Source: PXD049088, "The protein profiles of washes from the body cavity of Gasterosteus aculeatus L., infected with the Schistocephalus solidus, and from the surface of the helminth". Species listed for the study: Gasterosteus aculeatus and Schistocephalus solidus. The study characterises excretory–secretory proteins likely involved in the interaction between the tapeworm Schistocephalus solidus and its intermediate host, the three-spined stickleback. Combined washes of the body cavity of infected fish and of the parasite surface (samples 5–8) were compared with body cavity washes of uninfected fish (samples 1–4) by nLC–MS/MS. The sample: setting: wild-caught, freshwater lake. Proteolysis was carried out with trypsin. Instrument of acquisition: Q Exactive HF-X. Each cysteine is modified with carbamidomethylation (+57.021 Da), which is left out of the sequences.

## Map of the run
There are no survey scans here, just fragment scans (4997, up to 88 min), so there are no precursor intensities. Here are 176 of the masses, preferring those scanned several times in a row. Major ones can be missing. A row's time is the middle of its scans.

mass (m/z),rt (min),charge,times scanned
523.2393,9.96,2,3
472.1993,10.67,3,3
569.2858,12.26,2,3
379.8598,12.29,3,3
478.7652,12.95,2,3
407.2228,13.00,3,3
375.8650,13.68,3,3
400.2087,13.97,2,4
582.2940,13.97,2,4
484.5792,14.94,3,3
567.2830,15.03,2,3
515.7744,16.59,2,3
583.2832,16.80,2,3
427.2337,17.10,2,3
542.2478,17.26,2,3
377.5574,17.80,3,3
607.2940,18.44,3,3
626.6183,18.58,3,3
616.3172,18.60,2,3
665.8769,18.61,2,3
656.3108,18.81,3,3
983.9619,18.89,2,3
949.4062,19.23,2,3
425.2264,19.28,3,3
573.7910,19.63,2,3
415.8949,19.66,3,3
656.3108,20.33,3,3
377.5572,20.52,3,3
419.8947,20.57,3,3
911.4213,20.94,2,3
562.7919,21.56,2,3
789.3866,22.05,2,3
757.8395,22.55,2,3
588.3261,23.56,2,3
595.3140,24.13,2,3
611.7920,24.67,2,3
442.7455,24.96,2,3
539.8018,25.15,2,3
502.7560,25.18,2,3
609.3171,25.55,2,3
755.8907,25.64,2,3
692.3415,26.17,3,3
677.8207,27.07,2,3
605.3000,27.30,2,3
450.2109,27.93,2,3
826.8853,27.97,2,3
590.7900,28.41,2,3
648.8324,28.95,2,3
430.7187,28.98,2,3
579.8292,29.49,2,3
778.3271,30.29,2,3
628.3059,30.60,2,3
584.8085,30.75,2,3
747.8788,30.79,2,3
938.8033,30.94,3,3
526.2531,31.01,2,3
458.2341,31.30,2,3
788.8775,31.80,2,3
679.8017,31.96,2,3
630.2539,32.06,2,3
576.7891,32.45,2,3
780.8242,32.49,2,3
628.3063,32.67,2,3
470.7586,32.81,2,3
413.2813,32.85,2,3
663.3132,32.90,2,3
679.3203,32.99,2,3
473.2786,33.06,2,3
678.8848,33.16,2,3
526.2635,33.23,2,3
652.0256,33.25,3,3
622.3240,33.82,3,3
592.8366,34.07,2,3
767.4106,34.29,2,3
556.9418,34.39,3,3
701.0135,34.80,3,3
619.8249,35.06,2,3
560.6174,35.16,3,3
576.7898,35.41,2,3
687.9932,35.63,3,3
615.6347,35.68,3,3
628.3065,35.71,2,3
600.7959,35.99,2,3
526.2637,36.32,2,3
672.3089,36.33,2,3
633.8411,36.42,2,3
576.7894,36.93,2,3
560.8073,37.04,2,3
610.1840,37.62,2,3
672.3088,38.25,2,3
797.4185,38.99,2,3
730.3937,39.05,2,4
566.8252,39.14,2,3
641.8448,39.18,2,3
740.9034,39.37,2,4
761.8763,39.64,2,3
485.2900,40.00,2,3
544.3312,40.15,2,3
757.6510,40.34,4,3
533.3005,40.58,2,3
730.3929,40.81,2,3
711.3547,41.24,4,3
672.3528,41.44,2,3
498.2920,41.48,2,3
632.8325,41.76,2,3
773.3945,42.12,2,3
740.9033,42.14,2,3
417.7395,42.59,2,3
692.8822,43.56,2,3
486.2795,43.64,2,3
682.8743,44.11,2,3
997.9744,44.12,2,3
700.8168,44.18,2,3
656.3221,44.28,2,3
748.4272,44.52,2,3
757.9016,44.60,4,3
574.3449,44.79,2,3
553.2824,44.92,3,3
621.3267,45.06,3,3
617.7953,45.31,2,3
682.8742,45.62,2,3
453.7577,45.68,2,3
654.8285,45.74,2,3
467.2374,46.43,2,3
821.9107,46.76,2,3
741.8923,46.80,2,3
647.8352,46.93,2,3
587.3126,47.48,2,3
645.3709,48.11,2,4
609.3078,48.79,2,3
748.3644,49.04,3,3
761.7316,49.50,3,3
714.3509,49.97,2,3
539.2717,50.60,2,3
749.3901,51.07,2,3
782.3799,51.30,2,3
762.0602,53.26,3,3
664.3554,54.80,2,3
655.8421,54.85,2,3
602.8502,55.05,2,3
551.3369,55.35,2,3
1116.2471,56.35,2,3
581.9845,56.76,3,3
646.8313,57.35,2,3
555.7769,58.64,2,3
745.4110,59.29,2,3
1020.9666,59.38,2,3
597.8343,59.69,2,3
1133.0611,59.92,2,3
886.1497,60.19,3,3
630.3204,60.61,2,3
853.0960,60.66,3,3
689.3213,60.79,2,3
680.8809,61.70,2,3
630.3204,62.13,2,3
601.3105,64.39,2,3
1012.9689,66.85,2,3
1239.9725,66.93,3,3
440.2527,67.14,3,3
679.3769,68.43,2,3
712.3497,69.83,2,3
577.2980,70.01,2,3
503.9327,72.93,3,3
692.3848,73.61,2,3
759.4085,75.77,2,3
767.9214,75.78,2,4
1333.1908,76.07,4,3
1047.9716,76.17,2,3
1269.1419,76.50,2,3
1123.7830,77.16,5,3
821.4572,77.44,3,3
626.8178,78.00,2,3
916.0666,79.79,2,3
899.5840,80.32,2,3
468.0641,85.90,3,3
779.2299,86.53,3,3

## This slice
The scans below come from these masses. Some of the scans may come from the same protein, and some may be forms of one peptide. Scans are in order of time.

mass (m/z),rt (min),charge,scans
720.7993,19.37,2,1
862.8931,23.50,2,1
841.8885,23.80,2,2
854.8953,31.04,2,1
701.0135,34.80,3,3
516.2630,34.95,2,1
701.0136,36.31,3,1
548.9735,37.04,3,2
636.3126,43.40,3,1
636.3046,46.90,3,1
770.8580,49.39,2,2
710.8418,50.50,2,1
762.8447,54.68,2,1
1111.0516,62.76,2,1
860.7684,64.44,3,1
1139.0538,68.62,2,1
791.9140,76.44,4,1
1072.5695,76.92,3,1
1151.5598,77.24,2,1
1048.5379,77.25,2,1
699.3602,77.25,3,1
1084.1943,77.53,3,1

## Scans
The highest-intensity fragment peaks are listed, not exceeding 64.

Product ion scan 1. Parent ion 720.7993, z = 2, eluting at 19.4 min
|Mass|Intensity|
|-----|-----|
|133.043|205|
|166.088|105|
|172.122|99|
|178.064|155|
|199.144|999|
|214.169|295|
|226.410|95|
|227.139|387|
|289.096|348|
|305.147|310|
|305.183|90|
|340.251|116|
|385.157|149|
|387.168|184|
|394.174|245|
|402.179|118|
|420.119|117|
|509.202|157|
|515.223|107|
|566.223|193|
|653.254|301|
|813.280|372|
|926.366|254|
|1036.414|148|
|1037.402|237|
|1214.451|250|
Peptide: (+26)-SLCQLCSGDCSK
Conf.: 0.85
Other contenders: none
From: Serotransferrin (G3PK20)
Labelled peaks: 394.174 [y3]; 509.202 [y4]; 566.223 [y5]; 653.254 [y6]; 813.280 [y7]; 926.366 [y8]; 1214.451 [y10]; 227.139 [b2]; 387.168 [b3]; 515.223 [b4]; 1036.414 [y9-H2O]; 1037.402 [y9-NH3]; 199.144 [a2]; 289.096 [internal CQ]; 402.179 [internal LCQ]; 420.119 [internal CSGD]; 133.043 [immonium C(cam)]

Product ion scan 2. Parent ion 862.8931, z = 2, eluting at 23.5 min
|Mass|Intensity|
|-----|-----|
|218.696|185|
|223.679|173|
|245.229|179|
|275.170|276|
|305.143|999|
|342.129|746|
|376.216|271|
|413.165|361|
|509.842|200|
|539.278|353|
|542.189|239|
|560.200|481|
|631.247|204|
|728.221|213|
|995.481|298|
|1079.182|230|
Peptide: (+26)-EADAM(ox)AVDGGQVYTAGK
Conf.: 0.90
Other contenders: none
From: Serotransferrin (G3PK20)
Labelled peaks: 275.170 [y3]; 376.216 [y4]; 539.278 [y5]; 995.481 [y10]; 342.129 [b3]; 413.165 [b4]; 560.200 [b5]; 631.247 [b6]; 542.189 [b5-H2O]

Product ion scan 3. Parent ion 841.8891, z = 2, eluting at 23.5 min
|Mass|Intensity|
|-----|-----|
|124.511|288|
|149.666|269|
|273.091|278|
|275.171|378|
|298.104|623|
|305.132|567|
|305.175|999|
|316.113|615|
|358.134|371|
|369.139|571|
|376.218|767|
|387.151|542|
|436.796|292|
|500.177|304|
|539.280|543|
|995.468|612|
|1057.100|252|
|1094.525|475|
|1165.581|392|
Relative to scan 2, this peptide measures about 42.01 Da lighter. The peaks in common include that scan's y3, y4, y5 and y10.
Peptide: EADAMAVDGGQVYTAGK
Conf.: 0.90
Other contenders: none
From: Serotransferrin (G3PK20)
Labelled peaks: 275.171 [y3]; 376.218 [y4]; 539.280 [y5]; 995.468 [y10]; 1165.581 [y12]; 316.113 [b3]; 387.151 [b4]; 298.104 [b3-H2O]; 369.139 [b4-H2O]; 500.177 [b5-H2O]; 358.134 [internal DGGQ]

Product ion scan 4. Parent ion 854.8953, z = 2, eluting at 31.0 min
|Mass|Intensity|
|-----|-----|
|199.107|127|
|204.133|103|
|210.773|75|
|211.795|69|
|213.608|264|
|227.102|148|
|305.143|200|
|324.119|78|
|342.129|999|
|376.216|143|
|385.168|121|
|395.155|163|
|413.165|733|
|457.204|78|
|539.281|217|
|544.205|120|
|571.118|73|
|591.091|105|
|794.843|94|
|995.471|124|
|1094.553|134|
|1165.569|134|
Relative to scan 2, this peptide measures about 16.00 Da lighter. The peaks in common include scan 2's b3, b4, y4, y5 and y10. Shifted by that mass: scan 2's b5 to 544.205.
Peptide: (+26)-EADAMAVDGGQVYTAGK
Conf.: 0.90
Other contenders: none
From: Serotransferrin (G3PK20)
Labelled peaks: 204.133 [y2]; 376.216 [y4]; 539.281 [y5]; 995.471 [y10]; 1094.553 [y11]; 1165.569 [y12]; 227.102 [b2]; 342.129 [b3]; 413.165 [b4]; 544.205 [b5]; 324.119 [b3-H2O]; 395.155 [b4-H2O]; 199.107 [a2]; 385.168 [a4]

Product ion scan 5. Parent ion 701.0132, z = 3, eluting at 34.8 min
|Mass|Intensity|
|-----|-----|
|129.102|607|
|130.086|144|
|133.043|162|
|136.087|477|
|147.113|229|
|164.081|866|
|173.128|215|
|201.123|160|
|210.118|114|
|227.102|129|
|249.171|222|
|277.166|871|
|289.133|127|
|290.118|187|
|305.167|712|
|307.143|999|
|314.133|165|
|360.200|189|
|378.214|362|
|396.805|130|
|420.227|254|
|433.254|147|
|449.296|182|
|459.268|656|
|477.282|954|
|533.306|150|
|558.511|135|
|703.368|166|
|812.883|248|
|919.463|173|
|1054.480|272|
Peptide: (+26)-HLTVPESEKDNYELLCK
Conf.: 0.90
Other contenders: none
From: Serotransferrin (G3PK20)
Labelled peaks: 147.113 [y1]; 307.143 [y2]; 420.227 [y3]; 533.306 [y4]; 1054.480 [y8]; 812.883 [y13 2+]; 164.081 [b1]; 277.166 [b2]; 378.214 [b3]; 477.282 [b4]; 703.368 [b6]; 919.463 [b8]; 129.102 [y1-H2O]; 130.086 [y1-NH3]; 289.133 [y2-H2O]; 290.118 [y2-NH3]; 360.200 [b3-H2O]; 459.268 [b4-H2O]; 136.087 [a1]; 249.171 [a2]; 173.128 [internal TV-CO]; 201.123 [internal TV]; 227.102 [internal PE]; 314.133 [internal PES]; 133.043 [immonium C(cam)]

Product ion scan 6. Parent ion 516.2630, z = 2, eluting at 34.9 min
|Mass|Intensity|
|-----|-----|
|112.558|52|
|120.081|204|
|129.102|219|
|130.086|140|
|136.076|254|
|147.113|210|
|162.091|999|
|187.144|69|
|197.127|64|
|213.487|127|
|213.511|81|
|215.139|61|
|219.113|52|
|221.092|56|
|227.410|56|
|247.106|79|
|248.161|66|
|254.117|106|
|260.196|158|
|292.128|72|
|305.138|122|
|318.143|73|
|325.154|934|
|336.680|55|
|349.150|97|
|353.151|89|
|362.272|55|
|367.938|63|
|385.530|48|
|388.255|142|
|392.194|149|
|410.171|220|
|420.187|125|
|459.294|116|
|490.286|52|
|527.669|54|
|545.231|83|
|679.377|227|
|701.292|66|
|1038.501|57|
Peptide: (+26)-YYGYAGALK
Conf.: 0.85
Other contenders: none
From: Serotransferrin (G3PK20)
Labelled peaks: 147.113 [y1]; 260.196 [y2]; 388.255 [y4]; 459.294 [y5]; 679.377 [y7]; 353.151 [b2]; 410.171 [b3]; 701.292 [b6]; 129.102 [y1-H2O]; 130.086 [y1-NH3]; 162.091 [a1]; 325.154 [a2]; 221.092 [internal YG]; 292.128 [internal GYA]; 349.150 [internal GYAG]; 136.076 [immonium Y]

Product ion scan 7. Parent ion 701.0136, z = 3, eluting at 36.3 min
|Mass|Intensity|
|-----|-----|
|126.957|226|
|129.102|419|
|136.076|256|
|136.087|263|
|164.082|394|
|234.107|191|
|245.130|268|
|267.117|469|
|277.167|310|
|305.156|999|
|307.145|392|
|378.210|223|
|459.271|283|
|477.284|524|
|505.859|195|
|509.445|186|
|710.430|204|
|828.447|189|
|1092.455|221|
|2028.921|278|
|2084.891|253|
Peptide: (+26)-HLTVPESEKDNYELLCK
Conf.: 0.40
Other contenders: none
From: Serotransferrin (G3PK20), if the peptide is right
Labelled peaks: 307.145 [y2]; 164.082 [b1]; 277.167 [b2]; 477.284 [b4]; 129.102 [y1-H2O]; 459.271 [b4-H2O]; 136.087 [a1]; 136.076 [immonium Y]

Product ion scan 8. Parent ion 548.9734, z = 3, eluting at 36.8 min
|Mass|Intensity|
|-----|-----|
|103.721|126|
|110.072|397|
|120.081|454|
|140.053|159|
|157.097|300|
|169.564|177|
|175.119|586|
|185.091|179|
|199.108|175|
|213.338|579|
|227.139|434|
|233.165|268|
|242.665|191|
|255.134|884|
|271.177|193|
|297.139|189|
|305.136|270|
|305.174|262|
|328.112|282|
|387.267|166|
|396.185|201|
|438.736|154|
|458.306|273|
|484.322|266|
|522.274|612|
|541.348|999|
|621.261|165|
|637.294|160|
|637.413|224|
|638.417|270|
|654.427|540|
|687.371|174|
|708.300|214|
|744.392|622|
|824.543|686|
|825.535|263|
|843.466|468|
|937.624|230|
Peptide: SPEEQHLGILGPVLR
Conf.: 0.99
Other contenders: none
From: Hephaestin (A0AAQ4S255)
Labelled peaks: 175.119 [y1]; 387.267 [y3]; 484.322 [y4]; 242.665 [y4 2+]; 541.348 [y5]; 271.177 [y5 2+]; 654.427 [y6]; 824.543 [y8]; 937.624 [y9]; 185.091 [b2]; 708.300 [b6]; 637.413 [y6-NH3]; 157.097 [a2]; 621.261 [internal PEEQH]; 110.072 [immonium H]

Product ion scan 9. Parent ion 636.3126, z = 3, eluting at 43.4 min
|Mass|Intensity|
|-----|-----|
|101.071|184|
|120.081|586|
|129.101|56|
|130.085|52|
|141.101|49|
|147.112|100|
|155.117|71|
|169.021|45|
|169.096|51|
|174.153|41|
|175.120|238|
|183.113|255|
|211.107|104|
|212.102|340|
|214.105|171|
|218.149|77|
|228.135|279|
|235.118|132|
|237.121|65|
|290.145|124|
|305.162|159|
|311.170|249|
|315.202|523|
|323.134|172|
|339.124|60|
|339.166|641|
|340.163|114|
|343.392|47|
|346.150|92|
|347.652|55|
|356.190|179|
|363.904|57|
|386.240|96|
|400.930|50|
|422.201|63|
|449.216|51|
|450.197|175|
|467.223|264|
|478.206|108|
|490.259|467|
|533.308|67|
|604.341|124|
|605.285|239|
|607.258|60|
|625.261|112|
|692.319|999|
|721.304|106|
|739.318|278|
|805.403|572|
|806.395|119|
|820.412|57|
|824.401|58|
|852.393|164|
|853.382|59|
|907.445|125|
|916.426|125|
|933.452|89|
Peptide: HPENFNLFSSEAFAPAK selected as M+1
Conf.: 0.99
Other contenders: none
From: Serotransferrin (G3PK20)
Labelled peaks: 147.112 [y1]; 218.149 [y2]; 315.202 [y3]; 386.240 [y4]; 533.308 [y5]; 604.341 [y6]; 820.412 [y8]; 907.445 [y9]; 235.118 [b2]; 478.206 [b4]; 625.261 [b5]; 739.318 [b6]; 852.393 [b7]; 129.101 [y1-H2O]; 130.085 [y1-NH3]; 346.150 [b3-H2O]; 607.258 [b5-H2O]; 721.304 [b6-H2O]; 824.401 [a7]; 120.081 [immonium F]

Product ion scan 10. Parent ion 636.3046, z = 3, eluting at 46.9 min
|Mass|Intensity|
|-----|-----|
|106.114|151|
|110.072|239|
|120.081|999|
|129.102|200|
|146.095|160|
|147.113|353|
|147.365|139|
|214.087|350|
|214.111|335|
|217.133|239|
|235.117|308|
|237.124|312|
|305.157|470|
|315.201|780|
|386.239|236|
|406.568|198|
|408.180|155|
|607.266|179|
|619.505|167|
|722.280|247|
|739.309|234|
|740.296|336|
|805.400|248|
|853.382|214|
Peptide: HPENFN(deam)LFSSEAFAPAK
Conf.: 0.50
Other contenders: HPEN(deam)FNLFSSEAFAPAK - 0.20
From: Serotransferrin (G3PK20), if the peptide is right
Labelled peaks (best match): 147.113 [y1]; 315.201 [y3]; 386.239 [y4]; 235.117 [b2]; 740.296 [b6]; 853.382 [b7]; 129.102 [y1-H2O]; 607.266 [b5-H2O]; 722.280 [b6-H2O]; 110.072 [immonium H]; 120.081 [immonium F]

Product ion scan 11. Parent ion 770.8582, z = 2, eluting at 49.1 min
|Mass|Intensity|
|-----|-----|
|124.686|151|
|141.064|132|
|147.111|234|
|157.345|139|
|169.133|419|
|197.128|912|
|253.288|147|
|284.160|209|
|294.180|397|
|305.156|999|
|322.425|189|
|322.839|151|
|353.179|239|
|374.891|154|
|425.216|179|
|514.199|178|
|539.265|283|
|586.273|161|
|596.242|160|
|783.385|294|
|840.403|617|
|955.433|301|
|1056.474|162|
Peptide: (+26)-LGSSNTDGPFNMFK
Conf.: 0.85
Other contenders: none
From: Serotransferrin (G3PK20)
Labelled peaks: 147.111 [y1]; 294.180 [y2]; 425.216 [y3]; 539.265 [y4]; 783.385 [y6]; 840.403 [y7]; 955.433 [y8]; 1056.474 [y9]; 197.128 [b2]; 284.160 [b3]; 586.273 [b6]; 353.179 [b4-H2O]; 169.133 [a2]

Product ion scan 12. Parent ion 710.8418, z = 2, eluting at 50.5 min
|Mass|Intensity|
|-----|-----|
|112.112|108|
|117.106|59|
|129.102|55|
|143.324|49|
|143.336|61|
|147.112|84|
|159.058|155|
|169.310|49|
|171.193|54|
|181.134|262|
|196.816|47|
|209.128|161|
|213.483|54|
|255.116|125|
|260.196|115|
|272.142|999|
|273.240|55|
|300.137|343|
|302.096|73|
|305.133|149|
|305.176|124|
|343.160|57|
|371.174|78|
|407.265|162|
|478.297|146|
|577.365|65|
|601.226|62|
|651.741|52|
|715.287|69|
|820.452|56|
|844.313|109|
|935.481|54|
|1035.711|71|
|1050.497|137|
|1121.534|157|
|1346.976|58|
Peptide: (+26)-CLADDAGDVAFIK
Conf.: 0.85
Other contenders: none
From: Serotransferrin (G3PK20)
Labelled peaks: 147.112 [y1]; 260.196 [y2]; 407.265 [y3]; 478.297 [y4]; 577.365 [y5]; 820.452 [y8]; 935.481 [y9]; 1050.497 [y10]; 1121.534 [y11]; 300.137 [b2]; 371.174 [b3]; 601.226 [b5]; 844.313 [b8]; 129.102 [y1-H2O]; 159.058 [a1]; 272.142 [a2]; 302.096 [internal ADD]; 343.160 [internal AGDV]

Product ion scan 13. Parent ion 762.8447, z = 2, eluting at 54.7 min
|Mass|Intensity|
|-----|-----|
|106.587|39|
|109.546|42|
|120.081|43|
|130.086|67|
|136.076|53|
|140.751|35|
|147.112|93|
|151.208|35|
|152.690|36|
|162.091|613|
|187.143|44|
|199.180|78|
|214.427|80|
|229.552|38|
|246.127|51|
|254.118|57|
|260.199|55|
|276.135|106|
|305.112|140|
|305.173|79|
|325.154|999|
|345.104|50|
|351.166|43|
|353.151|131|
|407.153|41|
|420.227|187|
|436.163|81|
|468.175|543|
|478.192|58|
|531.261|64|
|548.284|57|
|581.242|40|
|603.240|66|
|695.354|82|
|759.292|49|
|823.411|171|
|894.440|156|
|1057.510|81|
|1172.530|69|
Peptide: (+26)-YYDYAGAFQCLK
Conf.: 0.90
Other contenders: none
From: Serotransferrin (G3PK20)
Labelled peaks: 147.112 [y1]; 260.199 [y2]; 420.227 [y3]; 548.284 [y4]; 695.354 [y5]; 823.411 [y7]; 894.440 [y8]; 1057.510 [y9]; 1172.530 [y10]; 353.151 [b2]; 468.175 [b3]; 759.292 [b6]; 130.086 [y1-NH3]; 531.261 [y4-NH3]; 162.091 [a1]; 325.154 [a2]; 276.135 [internal FQ]; 407.153 [internal DYAG]; 436.163 [internal FQC]; 120.081 [immonium F]; 136.076 [immonium Y]

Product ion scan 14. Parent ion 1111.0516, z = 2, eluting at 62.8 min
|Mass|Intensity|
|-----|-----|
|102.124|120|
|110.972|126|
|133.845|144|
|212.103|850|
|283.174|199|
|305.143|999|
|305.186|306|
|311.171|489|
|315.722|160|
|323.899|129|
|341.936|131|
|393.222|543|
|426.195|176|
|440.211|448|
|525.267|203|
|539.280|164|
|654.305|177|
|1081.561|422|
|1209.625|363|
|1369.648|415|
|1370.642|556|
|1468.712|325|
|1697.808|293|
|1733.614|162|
Peptide: VDPNVEVVCGAPSIYLDFAR
Conf.: 0.90
Other contenders: none
From: Triosephosphate isomerase (A0AAQ4PSE2)
Labelled peaks: 393.222 [y3]; 1081.561 [y9]; 1209.625 [y11]; 1369.648 [y12]; 1468.712 [y13]; 426.195 [b4]; 525.267 [b5]; 654.305 [b6]; 311.171 [internal PNV]; 440.211 [internal PNVE]; 539.280 [internal PNVEV]; 1370.642 [y12 M+1]

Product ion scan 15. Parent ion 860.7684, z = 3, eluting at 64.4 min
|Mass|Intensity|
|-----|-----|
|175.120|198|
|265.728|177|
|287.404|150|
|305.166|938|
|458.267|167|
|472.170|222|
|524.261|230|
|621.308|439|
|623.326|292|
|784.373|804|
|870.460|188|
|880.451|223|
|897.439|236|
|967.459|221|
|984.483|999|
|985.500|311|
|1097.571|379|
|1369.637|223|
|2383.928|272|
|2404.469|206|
Peptide: VTWHVSGLGSETDIISLYFQGNR selected as M+1
Conf.: 0.90
Other contenders: none
From: Hephaestin (A0AAQ4S255)
Labelled peaks: 175.120 [y1]; 621.308 [y5]; 784.373 [y6]; 984.483 [y8]; 1097.571 [y9]; 524.261 [b4]; 623.326 [b5]; 1369.637 [b13]; 967.459 [y8-NH3]

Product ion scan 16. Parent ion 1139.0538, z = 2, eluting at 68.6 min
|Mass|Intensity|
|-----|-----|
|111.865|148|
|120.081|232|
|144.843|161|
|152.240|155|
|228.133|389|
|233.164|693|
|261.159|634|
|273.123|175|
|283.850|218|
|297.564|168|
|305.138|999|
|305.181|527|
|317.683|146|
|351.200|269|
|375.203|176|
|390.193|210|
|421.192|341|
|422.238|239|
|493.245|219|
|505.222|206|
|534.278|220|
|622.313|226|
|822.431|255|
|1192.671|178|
Peptide: LFIGGLSYETEEDSLAEAFGK selected as M+1
Conf.: 0.90
Other contenders: none
From: RRM domain-containing protein (A0AAQ4Q9Z1)
Labelled peaks: 351.200 [y3]; 422.238 [y4]; 622.313 [y6]; 822.431 [y8]; 261.159 [b2]; 233.164 [a2]; 228.133 [internal IGG]; 375.203 [internal FIGG]; 120.081 [immonium F]

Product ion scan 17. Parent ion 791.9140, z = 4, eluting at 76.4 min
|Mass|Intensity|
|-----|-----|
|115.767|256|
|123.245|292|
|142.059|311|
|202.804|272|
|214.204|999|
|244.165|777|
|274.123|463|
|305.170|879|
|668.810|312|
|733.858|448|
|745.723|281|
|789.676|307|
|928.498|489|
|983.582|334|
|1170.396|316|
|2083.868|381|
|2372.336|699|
Peptide: LCISEVVHQATLDVDEAGATAAAATGVGIVPK selected as M+1
Conf.: 0.60
Other contenders: none
From: Thyroxine-binding globulin (G3PD25), if the peptide is right
Labelled peaks: 244.165 [y2]; 983.582 [y11]; 274.123 [b2]; 733.858 [b13 2+]

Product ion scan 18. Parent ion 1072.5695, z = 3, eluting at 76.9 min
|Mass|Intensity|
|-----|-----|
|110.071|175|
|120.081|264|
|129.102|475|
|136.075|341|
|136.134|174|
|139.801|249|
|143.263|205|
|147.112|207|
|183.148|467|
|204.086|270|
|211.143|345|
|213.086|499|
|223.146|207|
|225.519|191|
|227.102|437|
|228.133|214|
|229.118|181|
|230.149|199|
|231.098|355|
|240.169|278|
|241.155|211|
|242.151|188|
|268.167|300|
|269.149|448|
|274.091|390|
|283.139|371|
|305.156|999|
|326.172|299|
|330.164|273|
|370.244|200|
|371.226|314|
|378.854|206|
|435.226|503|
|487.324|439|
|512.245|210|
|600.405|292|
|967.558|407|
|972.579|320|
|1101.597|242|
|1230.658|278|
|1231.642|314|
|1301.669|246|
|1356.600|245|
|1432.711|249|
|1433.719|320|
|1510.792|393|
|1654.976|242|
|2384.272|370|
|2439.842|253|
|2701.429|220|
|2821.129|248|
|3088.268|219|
Peptide: TEVTKPDWLGYLGPLLMAEEGDTVIVQLK
Conf.: 0.90
Other contenders: none
From: Hephaestin (A0AAQ4S255)
Labelled peaks: 147.112 [y1]; 487.324 [y4]; 600.405 [y5]; 972.579 [y9]; 1101.597 [y10]; 1230.658 [y11]; 1301.669 [y12]; 1432.711 [y13]; 231.098 [b2]; 330.164 [b3]; 129.102 [y1-H2O]; 370.244 [y3-H2O]; 371.226 [y3-NH3]; 213.086 [b2-H2O]; 268.167 [internal LGP]; 512.245 [internal PDWL]; 136.075 [immonium Y]; 1433.719 [y13 M+1]

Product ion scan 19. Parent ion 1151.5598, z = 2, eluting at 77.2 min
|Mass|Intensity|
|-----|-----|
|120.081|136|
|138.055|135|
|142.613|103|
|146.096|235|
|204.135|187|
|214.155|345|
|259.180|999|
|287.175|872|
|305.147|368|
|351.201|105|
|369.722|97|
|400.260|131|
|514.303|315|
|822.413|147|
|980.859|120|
Peptide: (+26)-LFIGGLSYETEEDSLAEAFGK
Conf.: 0.40
Other contenders: none
From: RRM domain-containing protein (A0AAQ4Q9Z1), if the peptide is right
Labelled peaks: 204.135 [y2]; 351.201 [y3]; 287.175 [b2]; 400.260 [b3]; 514.303 [b5]; 259.180 [a2]; 120.081 [immonium F]

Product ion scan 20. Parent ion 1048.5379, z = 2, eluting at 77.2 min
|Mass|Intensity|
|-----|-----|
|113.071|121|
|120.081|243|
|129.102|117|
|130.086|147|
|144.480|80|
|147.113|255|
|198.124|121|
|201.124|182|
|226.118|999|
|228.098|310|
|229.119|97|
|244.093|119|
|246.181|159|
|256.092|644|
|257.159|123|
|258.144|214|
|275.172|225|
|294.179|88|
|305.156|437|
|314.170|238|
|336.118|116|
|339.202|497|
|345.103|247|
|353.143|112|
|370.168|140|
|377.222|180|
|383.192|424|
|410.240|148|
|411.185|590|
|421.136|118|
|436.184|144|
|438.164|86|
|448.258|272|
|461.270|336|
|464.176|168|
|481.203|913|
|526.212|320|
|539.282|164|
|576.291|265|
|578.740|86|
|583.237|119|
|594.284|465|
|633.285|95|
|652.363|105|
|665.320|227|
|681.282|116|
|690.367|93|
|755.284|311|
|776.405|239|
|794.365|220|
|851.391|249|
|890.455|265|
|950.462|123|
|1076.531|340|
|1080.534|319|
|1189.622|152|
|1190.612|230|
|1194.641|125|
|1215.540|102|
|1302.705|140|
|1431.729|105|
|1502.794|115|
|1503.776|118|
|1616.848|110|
Peptide: (+26)-NDPQLAELIWNSLDSVQK
Conf.: 0.90
Other contenders: none
From: Serotransferrin (G3PK20)
Labelled peaks: 147.113 [y1]; 275.172 [y2]; 461.270 [y4]; 576.291 [y5]; 776.405 [y7]; 890.455 [y8]; 1076.531 [y9]; 1189.622 [y10]; 1302.705 [y11]; 1431.729 [y12]; 1502.794 [y13]; 256.092 [b2]; 353.143 [b3]; 481.203 [b4]; 594.284 [b5]; 665.320 [b6]; 794.365 [b7]; 129.102 [y1-H2O]; 130.086 [y1-NH3]; 257.159 [y2-H2O]; 258.144 [y2-NH3]; 336.118 [b3-NH3]; 464.176 [b4-NH3]; 1503.776 [b13-NH3]; 113.071 [a1]; 228.098 [a2]; 198.124 [internal PQ-CO]; 201.124 [internal SL]; 226.118 [internal PQ]; 229.119 [internal LD]; 314.170 [internal LAE]; 339.202 [internal PQL]; 410.240 [internal PQLA]; 539.282 [internal PQLAE]; 652.363 [internal PQLAEL]

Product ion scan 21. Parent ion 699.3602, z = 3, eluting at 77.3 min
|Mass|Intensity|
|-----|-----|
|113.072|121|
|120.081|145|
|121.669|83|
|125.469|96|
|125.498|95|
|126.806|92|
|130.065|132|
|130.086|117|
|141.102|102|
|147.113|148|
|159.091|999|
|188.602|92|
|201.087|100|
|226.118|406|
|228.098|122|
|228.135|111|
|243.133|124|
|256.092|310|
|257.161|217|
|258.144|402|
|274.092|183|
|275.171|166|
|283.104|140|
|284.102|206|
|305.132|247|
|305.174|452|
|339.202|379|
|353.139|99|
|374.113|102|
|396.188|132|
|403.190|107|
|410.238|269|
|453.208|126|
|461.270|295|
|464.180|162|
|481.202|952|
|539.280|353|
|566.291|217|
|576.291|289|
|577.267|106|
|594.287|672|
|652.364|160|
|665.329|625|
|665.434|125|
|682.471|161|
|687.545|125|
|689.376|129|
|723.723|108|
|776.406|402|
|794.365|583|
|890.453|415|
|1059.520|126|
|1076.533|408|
Same neutral mass as scan 20, in a different charge state and at about the same time. Recurring here: that scan's b7, y1, y2, y4, y5, y7, y8 and y9.
Peptide: (+26)-NDPQLAELIWNSLDSVQK
Conf.: 0.90
Other contenders: none
From: Serotransferrin (G3PK20)
Labelled peaks: 147.113 [y1]; 275.171 [y2]; 461.270 [y4]; 576.291 [y5]; 689.376 [y6]; 776.406 [y7]; 890.453 [y8]; 1076.533 [y9]; 256.092 [b2]; 353.139 [b3]; 481.202 [b4]; 594.287 [b5]; 665.329 [b6]; 794.365 [b7]; 130.086 [y1-NH3]; 257.161 [y2-H2O]; 258.144 [y2-NH3]; 464.180 [b4-NH3]; 577.267 [b5-NH3]; 113.072 [a1]; 228.098 [a2]; 453.208 [a4]; 566.291 [a5]; 201.087 [internal AE]; 226.118 [internal PQ]; 228.135 [internal VQ]; 243.133 [internal EL]; 339.202 [internal PQL]; 410.238 [internal PQLA]; 539.280 [internal PQLAE]; 652.364 [internal PQLAEL]; 159.091 [immonium W]

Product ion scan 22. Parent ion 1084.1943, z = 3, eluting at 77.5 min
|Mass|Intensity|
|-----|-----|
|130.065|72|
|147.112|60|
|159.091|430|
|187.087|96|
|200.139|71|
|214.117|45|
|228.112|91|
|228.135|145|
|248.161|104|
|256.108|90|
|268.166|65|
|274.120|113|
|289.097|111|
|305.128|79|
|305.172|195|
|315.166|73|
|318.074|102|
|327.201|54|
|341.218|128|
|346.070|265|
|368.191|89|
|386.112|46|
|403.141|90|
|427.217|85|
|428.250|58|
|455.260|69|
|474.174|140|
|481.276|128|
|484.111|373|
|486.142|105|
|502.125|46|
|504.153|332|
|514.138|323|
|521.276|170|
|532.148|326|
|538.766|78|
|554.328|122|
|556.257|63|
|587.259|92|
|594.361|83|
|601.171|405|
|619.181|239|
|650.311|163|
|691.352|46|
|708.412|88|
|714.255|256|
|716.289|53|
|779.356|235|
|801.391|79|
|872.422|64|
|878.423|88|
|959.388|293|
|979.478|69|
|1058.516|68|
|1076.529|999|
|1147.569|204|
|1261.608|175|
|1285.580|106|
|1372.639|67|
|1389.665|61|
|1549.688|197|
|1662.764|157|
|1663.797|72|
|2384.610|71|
Peptide: CDSWSINILNVATIICQNAPTVEECLTK selected as M+1
Conf.: 0.90
Other contenders: none
From: Serotransferrin (G3PK20)
Labelled peaks: 147.112 [y1]; 248.161 [y2]; 521.276 [y4]; 650.311 [y5]; 779.356 [y6]; 878.423 [y7]; 979.478 [y8]; 1076.529 [y9]; 538.766 [y9 2+]; 1147.569 [y10]; 1261.608 [y11]; 1389.665 [y12]; 1549.688 [y13]; 1662.764 [y14]; 1058.516 [y9-H2O]; 1372.639 [y12-NH3]; 959.388 [b8-NH3]; 1285.580 [b11-NH3]; 315.166 [internal SIN]; 327.201 [internal LNV]; 341.218 [internal INI]; 403.141 [internal CQN]; 427.217 [internal PTVE]; 428.250 [internal SINI]; 455.260 [internal NILN]; 474.174 [internal CQNA]; 556.257 [internal PTVEE]; 716.289 [internal PTVEEC]; 159.091 [immonium W]

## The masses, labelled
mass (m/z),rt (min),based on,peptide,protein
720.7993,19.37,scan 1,(+26)-SLCQLCSGDCSK,Serotransferrin (G3PK20)
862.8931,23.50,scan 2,(+26)-EADAM(ox)AVDGGQVYTAGK,Serotransferrin (G3PK20)
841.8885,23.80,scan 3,EADAMAVDGGQVYTAGK,Serotransferrin (G3PK20)
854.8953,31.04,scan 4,(+26)-EADAMAVDGGQVYTAGK,Serotransferrin (G3PK20)
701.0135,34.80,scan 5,(+26)-HLTVPESEKDNYELLCK,Serotransferrin (G3PK20)
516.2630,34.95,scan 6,(+26)-YYGYAGALK,Serotransferrin (G3PK20)
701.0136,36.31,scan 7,(+26)-HLTVPESEKDNYELLCK (only a guess),"Serotransferrin (G3PK20), if the peptide is right"
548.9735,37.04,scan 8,SPEEQHLGILGPVLR,Hephaestin (A0AAQ4S255)
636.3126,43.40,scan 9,HPENFNLFSSEAFAPAK selected as M+1,Serotransferrin (G3PK20)
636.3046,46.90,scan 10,HPENFN(deam)LFSSEAFAPAK (uncertain),"Serotransferrin (G3PK20), if the peptide is right"
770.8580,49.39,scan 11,(+26)-LGSSNTDGPFNMFK,Serotransferrin (G3PK20)
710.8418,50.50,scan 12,(+26)-CLADDAGDVAFIK,Serotransferrin (G3PK20)
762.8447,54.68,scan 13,(+26)-YYDYAGAFQCLK,Serotransferrin (G3PK20)
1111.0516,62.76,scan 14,VDPNVEVVCGAPSIYLDFAR,Triosephosphate isomerase (A0AAQ4PSE2)
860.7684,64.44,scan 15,VTWHVSGLGSETDIISLYFQGNR selected as M+1,Hephaestin (A0AAQ4S255)
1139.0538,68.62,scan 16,LFIGGLSYETEEDSLAEAFGK selected as M+1,RRM domain-containing protein (A0AAQ4Q9Z1)
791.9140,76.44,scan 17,LCISEVVHQATLDVDEAGATAAAATGVGIVPK selected as M+1 (uncertain),"Thyroxine-binding globulin (G3PD25), if the peptide is right"
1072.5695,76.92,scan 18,TEVTKPDWLGYLGPLLMAEEGDTVIVQLK,Hephaestin (A0AAQ4S255)
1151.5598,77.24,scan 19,(+26)-LFIGGLSYETEEDSLAEAFGK (only a guess),"RRM domain-containing protein (A0AAQ4Q9Z1), if the peptide is right"
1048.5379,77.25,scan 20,(+26)-NDPQLAELIWNSLDSVQK,Serotransferrin (G3PK20)
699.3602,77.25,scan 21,(+26)-NDPQLAELIWNSLDSVQK,Serotransferrin (G3PK20)
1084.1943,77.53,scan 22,CDSWSINILNVATIICQNAPTVEECLTK selected as M+1,Serotransferrin (G3PK20)

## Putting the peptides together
- Scans 1, 2, 3, 4, 5, 6, 9, 11, 12, 13, 20, 21 and 22: 10 peptides of Serotransferrin (G3PK20). These scans cover residues 267-278, 284-295, 306-322, 349-383, 443-470, 475-491, 609-630 and 692-705 of its 768 residues. Scans 7 and 10 may belong here too.
- Scans 8, 15 and 18: 3 peptides of Hephaestin (A0AAQ4S255). These scans cover residues 86-114, 443-457 and 659-681 of its 1085 residues.